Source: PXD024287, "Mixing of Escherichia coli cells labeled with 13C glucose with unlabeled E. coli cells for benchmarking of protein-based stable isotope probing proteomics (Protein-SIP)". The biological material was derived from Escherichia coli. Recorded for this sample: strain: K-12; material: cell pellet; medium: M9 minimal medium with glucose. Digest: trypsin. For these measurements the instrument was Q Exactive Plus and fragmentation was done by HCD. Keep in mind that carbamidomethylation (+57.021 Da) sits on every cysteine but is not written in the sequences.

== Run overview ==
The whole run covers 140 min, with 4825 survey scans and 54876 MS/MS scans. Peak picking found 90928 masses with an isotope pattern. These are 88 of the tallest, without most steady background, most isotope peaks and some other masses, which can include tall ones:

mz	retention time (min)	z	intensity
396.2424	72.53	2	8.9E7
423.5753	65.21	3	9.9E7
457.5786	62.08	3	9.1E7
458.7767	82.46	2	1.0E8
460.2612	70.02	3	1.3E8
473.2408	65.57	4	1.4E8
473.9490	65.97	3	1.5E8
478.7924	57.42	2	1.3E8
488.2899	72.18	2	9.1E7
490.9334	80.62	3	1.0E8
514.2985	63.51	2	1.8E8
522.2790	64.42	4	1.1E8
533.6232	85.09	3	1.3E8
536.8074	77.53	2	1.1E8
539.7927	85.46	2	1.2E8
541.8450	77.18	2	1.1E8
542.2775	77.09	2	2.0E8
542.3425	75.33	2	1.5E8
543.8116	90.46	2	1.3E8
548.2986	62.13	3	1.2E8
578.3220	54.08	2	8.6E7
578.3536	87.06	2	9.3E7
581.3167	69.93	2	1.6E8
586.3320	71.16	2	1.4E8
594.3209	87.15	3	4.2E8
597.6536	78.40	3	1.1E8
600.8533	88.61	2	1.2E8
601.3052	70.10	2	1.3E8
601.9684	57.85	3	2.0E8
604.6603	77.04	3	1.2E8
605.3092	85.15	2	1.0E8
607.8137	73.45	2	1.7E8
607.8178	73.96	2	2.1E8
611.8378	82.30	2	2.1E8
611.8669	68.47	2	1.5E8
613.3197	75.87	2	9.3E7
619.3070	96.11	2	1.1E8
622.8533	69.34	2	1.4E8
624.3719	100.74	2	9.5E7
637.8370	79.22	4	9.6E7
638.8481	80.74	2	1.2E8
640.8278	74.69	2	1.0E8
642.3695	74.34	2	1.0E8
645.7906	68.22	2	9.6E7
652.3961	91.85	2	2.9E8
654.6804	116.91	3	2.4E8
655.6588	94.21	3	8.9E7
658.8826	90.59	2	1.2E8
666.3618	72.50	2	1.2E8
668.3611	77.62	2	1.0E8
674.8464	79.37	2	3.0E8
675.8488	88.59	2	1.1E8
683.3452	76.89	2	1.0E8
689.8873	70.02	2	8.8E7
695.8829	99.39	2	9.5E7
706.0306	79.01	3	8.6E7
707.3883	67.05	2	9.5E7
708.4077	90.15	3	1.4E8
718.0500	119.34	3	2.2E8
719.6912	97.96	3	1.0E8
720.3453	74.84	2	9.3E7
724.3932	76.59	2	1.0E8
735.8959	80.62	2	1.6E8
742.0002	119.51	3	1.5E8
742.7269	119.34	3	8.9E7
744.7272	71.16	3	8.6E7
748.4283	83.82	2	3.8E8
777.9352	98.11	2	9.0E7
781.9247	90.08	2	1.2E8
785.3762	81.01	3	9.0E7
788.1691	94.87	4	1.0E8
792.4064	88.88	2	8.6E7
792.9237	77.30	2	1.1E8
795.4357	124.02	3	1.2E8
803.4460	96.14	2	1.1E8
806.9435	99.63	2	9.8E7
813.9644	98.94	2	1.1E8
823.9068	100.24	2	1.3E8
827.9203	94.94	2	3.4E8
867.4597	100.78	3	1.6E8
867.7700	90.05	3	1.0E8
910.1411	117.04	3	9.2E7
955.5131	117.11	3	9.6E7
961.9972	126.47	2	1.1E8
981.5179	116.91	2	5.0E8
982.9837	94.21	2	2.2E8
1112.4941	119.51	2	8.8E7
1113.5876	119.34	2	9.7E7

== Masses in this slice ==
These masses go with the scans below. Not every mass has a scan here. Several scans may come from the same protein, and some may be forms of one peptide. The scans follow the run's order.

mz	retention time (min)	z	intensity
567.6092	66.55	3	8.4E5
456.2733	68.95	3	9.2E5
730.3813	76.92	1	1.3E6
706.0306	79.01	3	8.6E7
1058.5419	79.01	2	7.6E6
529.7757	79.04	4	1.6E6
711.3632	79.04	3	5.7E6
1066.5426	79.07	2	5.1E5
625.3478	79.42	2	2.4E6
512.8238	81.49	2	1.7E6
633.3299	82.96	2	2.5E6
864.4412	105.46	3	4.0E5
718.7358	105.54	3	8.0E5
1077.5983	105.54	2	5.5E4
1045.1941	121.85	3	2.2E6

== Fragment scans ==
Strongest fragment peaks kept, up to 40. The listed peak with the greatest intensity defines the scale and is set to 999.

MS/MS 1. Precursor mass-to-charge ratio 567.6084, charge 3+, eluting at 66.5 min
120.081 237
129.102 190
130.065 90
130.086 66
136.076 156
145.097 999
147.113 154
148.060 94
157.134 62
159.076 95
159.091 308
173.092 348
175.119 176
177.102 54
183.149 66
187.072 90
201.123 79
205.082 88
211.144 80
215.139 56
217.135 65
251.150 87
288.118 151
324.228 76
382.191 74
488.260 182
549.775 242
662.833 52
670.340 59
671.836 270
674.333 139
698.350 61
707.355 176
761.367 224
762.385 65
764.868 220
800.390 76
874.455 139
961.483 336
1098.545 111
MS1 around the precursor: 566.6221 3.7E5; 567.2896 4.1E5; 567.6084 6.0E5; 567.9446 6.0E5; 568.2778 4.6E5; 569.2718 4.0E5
Identified fragments: y1 175.12 | y4 488.26 | y5 674.33 | y6 761.37 | y7 874.46 | y8 961.48 | y9 1098.55 | y9 2+ 549.78 | y11 2+ 671.84 | y12 2+ 707.36 | y13 2+ 764.87 | y14 2+ 800.39 | b2 173.09 | b3 288.12 | y11-H2O 2+ 662.83 | y12-H2O 2+ 698.35 | a2 145.10 | AD-CO internal 159.08 | AD internal 187.07 | SL internal 201.12 | imm. F 120.08 | imm. W 159.09
Suggested sequence: TADAPFHSLSWGQQR (0.99)

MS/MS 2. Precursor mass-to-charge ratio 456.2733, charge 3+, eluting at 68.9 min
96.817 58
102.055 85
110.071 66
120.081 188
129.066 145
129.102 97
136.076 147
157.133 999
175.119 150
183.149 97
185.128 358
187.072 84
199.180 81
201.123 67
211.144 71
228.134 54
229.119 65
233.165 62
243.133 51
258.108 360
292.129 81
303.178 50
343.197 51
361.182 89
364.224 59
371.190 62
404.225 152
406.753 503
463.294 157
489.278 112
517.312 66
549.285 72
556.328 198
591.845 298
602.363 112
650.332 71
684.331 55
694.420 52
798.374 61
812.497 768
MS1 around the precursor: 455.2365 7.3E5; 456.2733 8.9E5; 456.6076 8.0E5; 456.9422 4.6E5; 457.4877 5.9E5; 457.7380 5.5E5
Identified fragments: y1 175.12 | y3 361.18 | y4 489.28 | y5 602.36 | y7 812.50 | y7 2+ 406.75 | y8 2+ 463.29 | y10 2+ 556.33 | y11 2+ 591.85 | b2 185.13 | a2 157.13 | AG internal 129.07 | LP-CO internal 183.15 | GE internal 187.07 | LP internal 211.14 | EL internal 243.13 | AGE internal 258.11 | LAGE internal 371.19 | imm. E 102.06
Suggested sequence: ALAGELPLLKGER (0.99)

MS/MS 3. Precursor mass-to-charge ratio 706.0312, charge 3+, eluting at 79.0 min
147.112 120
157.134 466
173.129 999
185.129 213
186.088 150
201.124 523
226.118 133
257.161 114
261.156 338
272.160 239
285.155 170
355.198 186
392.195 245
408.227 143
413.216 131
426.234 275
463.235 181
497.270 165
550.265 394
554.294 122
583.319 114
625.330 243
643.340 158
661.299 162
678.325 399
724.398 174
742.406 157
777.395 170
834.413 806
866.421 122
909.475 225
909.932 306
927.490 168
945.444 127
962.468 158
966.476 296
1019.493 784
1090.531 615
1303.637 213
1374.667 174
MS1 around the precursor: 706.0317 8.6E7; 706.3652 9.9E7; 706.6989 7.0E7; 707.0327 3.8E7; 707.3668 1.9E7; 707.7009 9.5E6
Identified fragments: y1 147.11 | y2 261.16 | y3 392.20 | y4 463.24 | y5 550.27 | y6 678.33 | y7 777.40 | y8 834.41 | y9 962.47 | y10 1019.49 | y11 1090.53 | y14 1303.64 | y15 1374.67 | b2 201.12 | b3 272.16 | b8 643.34 | b9 742.41 | b12 927.49 | y6-NH3 661.30 | y9-NH3 945.44 | b4-H2O 355.20 | b5-H2O 426.23 | b6-H2O 497.27 | b7-H2O 554.29 | b8-H2O 625.33 | b9-H2O 724.40 | b12-H2O 909.48 | a2 173.13 | LA-CO internal 157.13 | LA internal 185.13 | GQ internal 186.09 | QGV internal 285.16 | QGVQ internal 413.22
Suggested sequence: SLATAAGAVAGGVAGQGVQSAMNK (0.99)

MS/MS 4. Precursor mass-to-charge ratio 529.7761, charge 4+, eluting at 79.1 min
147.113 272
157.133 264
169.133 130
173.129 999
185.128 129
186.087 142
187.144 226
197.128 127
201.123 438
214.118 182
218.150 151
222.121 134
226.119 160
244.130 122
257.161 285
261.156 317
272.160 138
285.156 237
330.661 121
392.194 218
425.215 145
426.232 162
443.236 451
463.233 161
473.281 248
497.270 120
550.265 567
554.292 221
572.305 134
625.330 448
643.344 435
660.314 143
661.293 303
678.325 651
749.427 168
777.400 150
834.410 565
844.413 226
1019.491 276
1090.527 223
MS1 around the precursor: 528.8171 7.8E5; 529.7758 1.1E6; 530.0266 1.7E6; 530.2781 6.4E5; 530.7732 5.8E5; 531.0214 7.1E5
The same neutral mass as scan 3, at another charge and at about the same time. Shared peaks include that scan's y3, y4, y5, y6, y7, y8, y10 and y11.
Identified fragments: y1 147.11 | y2 261.16 | y3 392.19 | y4 463.23 | y5 550.27 | y6 678.33 | y7 777.40 | y8 834.41 | y10 1019.49 | y11 1090.53 | b2 201.12 | b3 272.16 | b7 572.31 | b8 643.34 | y2-NH3 244.13 | y6-H2O 660.31 | y6-NH3 661.29 | y6-H2O 2+ 330.66 | b5-H2O 426.23 | b6-H2O 497.27 | b7-H2O 554.29 | b8-H2O 625.33 | a2 173.13 | LA-CO internal 157.13 | LA internal 185.13 | GQ internal 186.09 | GGV internal 214.12 | QGV internal 285.16
Suggested sequence: SLATAAGAVAGGVAGQGVQSAMNK (0.99)

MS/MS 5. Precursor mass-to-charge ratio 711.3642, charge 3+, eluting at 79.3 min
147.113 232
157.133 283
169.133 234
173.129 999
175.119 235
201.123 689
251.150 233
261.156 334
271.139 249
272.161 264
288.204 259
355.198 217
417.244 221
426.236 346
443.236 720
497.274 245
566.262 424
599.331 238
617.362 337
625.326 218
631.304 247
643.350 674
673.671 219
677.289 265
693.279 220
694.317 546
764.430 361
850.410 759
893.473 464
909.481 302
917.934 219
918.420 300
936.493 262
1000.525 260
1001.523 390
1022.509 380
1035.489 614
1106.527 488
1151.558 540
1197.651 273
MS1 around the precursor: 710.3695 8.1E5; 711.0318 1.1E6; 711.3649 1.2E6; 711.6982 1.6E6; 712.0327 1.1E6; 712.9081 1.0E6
Relative to scan 4, this peptide measures about 16.00 Da heavier. Recurring here: that scan's b2, b3, y1 and y2. Moved by the same mass: that scan's y5 to 566.26, y6 to 694.32, y8 to 850.41, y10 to 1035.49, y11 to 1106.53.
Identified fragments: y1 147.11 | y2 261.16 | y5 566.26 | y6 694.32 | y8 850.41 | y10 1035.49 | y11 1106.53 | b2 201.12 | b3 272.16 | y6-NH3 677.29 | b4-H2O 355.20 | b5-H2O 426.24 | b6-H2O 497.27 | b8-H2O 625.33 | b12-H2O 909.48 | a2 173.13 | AAGA internal 271.14
Suggested sequence: SLATAAGAVAGGVAGQGVQSAM(ox)NK (0.90)

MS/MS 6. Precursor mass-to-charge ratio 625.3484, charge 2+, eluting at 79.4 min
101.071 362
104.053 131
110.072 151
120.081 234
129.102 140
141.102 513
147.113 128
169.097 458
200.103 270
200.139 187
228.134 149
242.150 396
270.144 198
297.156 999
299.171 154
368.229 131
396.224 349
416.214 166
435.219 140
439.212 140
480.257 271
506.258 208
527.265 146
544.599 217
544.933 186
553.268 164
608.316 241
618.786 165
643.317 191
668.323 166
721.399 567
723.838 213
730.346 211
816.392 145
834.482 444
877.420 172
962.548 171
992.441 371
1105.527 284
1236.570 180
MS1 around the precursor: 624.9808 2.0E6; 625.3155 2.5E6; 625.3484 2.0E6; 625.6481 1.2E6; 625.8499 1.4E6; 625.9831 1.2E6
Identified fragments: y4 480.26 | y5 608.32 | y6 721.40 | y7 834.48 | y8 962.55 | b4 416.21 | b3-H2O 270.14 | LQG internal 299.17 | imm. Q 101.07 | imm. F 120.08
Suggested sequence: SSLQILQGTFR (0.99)
Probable co-eluting peptide: AGLPAQVMIDFSHANSSK/3 at m/z 624.98, with y1 147.11 | b3 242.15 | y4 435.22 | y5 506.26 | y6 643.32 | y7 730.35 | y8 877.42 | y9 992.44 | y10 1105.53 | y11 1236.57

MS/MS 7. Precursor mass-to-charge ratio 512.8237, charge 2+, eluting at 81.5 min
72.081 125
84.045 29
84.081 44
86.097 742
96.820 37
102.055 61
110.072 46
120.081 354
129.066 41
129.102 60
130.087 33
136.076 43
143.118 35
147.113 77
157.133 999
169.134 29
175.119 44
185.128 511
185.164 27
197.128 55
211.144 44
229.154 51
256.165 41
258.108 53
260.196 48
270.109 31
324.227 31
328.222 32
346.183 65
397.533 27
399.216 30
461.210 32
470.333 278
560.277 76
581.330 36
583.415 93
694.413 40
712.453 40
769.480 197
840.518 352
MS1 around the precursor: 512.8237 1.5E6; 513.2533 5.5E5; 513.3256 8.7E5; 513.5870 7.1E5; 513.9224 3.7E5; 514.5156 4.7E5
Compared with scan 2, this peptide measures about 342.17 Da lighter. Shared peaks include that scan's b2. Moved by the same mass: scan 2's y4 to 147.11 (y1 here), y5 to 260.20 (y2 here), y7 to 470.33 (y4 here).
Identified fragments: y1 147.11 | y2 260.20 | y4 470.33 | y5 583.42 | y6 712.45 | y7 769.48 | y8 840.52 | b2 185.13 | b3 256.17 | y1-H2O 129.10 | y1-NH3 130.09 | a2 157.13 | AG internal 129.07 | LP internal 211.14 | AGE internal 258.11 | LPL internal 324.23 | imm. E-H2O 84.05 | imm. K-NH3 84.08 | imm. L/I 86.10 | imm. E 102.06
Suggested sequence: ALAGELPLLK (0.99)

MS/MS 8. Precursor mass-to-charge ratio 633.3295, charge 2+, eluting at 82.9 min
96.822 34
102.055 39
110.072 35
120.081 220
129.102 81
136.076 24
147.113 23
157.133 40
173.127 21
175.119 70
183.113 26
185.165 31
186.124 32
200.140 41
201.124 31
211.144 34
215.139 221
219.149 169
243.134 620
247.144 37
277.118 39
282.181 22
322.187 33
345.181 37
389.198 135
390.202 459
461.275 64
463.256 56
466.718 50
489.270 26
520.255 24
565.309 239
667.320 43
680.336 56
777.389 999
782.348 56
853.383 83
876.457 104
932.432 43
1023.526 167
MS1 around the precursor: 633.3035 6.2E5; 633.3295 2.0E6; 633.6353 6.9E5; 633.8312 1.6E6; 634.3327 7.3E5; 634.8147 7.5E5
Identified fragments: y1 175.12 | y5 565.31 | y6 680.34 | y7 777.39 | y7 2+ 389.20 | y8 876.46 | y9 1023.53 | b2 243.13 | b3 390.20 | b4 489.27 | a2 215.14 | a4 461.28 | FV-CO internal 219.15 | FV internal 247.14 | EF internal 277.12 | imm. E 102.06 | imm. F 120.08 | imm. Y 136.08
Suggested sequence: LEFVPDGGLYR (0.99)
Probable co-eluting peptide: FKDHDFAAIADFDMVR/3 at m/z 633.30, with y4 520.26 | y5 667.32 | y6 782.35 | y7 853.38 | b8 932.43

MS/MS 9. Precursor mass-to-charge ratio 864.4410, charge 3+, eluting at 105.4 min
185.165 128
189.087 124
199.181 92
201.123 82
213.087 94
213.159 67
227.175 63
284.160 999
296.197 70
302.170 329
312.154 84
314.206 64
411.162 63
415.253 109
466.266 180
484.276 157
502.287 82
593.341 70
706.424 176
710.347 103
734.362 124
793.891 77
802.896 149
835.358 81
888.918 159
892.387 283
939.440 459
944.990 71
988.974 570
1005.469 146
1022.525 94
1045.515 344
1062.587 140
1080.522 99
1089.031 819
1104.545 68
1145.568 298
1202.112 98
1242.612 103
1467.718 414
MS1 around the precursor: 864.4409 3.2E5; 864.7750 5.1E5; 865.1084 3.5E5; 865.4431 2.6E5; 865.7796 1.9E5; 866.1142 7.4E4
Identified fragments: y5 593.34 | y6 706.42 | y9 1022.53 | y11 1242.61 | y13 1467.72 | y13 2+ 734.36 | y14 2+ 802.90 | y16 2+ 888.92 | y17 2+ 939.44 | y18 2+ 988.97 | y19 2+ 1045.52 | y20 2+ 1089.03 | y21 2+ 1145.57 | y22 2+ 1202.11 | b2 189.09 | b3 302.17 | b4 415.25 | b5 502.29 | y14-H2O 2+ 793.89 | y20-NH3 2+ 1080.52 | b3-H2O 284.16 | b5-H2O 484.28 | LV-CO internal 185.17 | LL-CO internal 199.18 | LS internal 201.12 | LV internal 213.16 | LL internal 227.18 | LLS-H2O internal 296.20 | LLS internal 314.21 | TGDH internal 411.16
Suggested sequence: STLLSLVTGDHPQGYSNDLTLFGR (0.99)

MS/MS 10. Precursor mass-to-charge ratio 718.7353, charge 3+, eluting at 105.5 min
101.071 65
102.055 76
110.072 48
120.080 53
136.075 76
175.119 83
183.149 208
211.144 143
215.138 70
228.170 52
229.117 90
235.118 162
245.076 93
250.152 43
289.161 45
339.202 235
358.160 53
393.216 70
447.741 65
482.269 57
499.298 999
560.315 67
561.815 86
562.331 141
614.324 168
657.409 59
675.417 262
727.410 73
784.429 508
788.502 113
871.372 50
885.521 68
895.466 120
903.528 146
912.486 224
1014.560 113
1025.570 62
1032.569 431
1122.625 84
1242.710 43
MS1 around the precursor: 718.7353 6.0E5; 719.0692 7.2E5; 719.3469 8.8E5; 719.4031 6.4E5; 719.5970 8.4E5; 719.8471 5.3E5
Identified fragments: y1 175.12 | y2 289.16 | y4 499.30 | y4 2+ 250.15 | y5 614.32 | y6 727.41 | y7 784.43 | y8 912.49 | y9 1025.57 | y10 1122.63 | y10 2+ 561.82 | b2 235.12 | b5 562.33 | b6 675.42 | b7 788.50 | b8 903.53 | b9 1032.57 | b11 1242.71 | y4-NH3 482.27 | y8-NH3 895.47 | y8-H2O 2+ 447.74 | b6-H2O 657.41 | b8-H2O 885.52 | b9-H2O 1014.56 | PL-CO internal 183.15 | PL internal 211.14 | TL internal 215.14 | LD internal 229.12 | DE internal 245.08 | PLQ internal 339.20 | LDE internal 358.16 | imm. Q 101.07 | imm. E 102.06 | imm. H 110.07
Suggested sequence: HPTLLILDEPLQGLDPLNR (0.99)

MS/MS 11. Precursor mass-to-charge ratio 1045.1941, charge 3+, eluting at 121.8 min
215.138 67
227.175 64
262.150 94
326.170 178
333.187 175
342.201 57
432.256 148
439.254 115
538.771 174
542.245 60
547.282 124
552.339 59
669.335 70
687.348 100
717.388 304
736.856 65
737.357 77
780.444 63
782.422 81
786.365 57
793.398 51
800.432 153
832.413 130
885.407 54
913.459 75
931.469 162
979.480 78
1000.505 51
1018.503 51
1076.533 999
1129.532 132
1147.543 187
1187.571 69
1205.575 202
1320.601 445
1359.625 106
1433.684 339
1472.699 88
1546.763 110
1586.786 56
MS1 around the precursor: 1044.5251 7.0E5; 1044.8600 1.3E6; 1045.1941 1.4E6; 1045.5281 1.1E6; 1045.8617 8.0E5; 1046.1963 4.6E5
Identified fragments: y2 262.15 | y3 333.19 | y4 432.26 | y5 547.28 | y7 717.39 | y8 832.41 | y9 979.48 | y10 1076.53 | y10 2+ 538.77 | y11 1205.58 | y12 1320.60 | y13 1433.68 | y14 1546.76 | b2 215.14 | b6 687.35 | b7 800.43 | b8 931.47 | b9 1018.50 | b10 1147.54 | b12 1359.63 | b13 1472.70 | y11-H2O 1187.57 | b6-H2O 669.34 | b7-H2O 782.42 | b8-H2O 913.46 | b10-H2O 1129.53 | LL internal 227.18 | PDL internal 326.17 | DLL internal 342.20 | PDLL internal 439.25 | PDLLI internal 552.34
Suggested sequence: TLLCQALMSEPDLLILDEPFDGLDVASR via the M+2 peak (0.99)

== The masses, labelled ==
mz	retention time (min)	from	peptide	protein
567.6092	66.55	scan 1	TADAPFHSLSWGQQR	modF
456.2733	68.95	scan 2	ALAGELPLLKGER	modF
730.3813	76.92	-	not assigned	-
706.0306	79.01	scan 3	SLATAAGAVAGGVAGQGVQSAMNK	slyB
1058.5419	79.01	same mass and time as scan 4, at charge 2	SLATAAGAVAGGVAGQGVQSAMNK	slyB
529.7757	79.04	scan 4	SLATAAGAVAGGVAGQGVQSAMNK	slyB
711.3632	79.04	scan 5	SLATAAGAVAGGVAGQGVQSAM(ox)NK	slyB
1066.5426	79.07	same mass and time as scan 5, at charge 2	SLATAAGAVAGGVAGQGVQSAM(ox)NK	slyB
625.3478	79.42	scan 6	SSLQILQGTFR	modF
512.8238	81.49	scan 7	ALAGELPLLK	modF
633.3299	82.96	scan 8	LEFVPDGGLYR	modF
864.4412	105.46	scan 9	STLLSLVTGDHPQGYSNDLTLFGR	modF
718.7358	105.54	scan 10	HPTLLILDEPLQGLDPLNR	modF
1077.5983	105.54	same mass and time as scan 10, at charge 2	HPTLLILDEPLQGLDPLNR	modF
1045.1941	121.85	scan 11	TLLCQALMSEPDLLILDEPFDGLDVASR via the M+2 peak	modF

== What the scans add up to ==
- Scans 1, 2, 6, 7, 8, 9, 10 and 11: 8 peptides of ABC transporter ATP-binding protein ModF (modF, P31060). These scans cover residues 2-12, 48-60, 144-171, 300-323, 394-408, 419-437 and 473-483 of its 490 residues.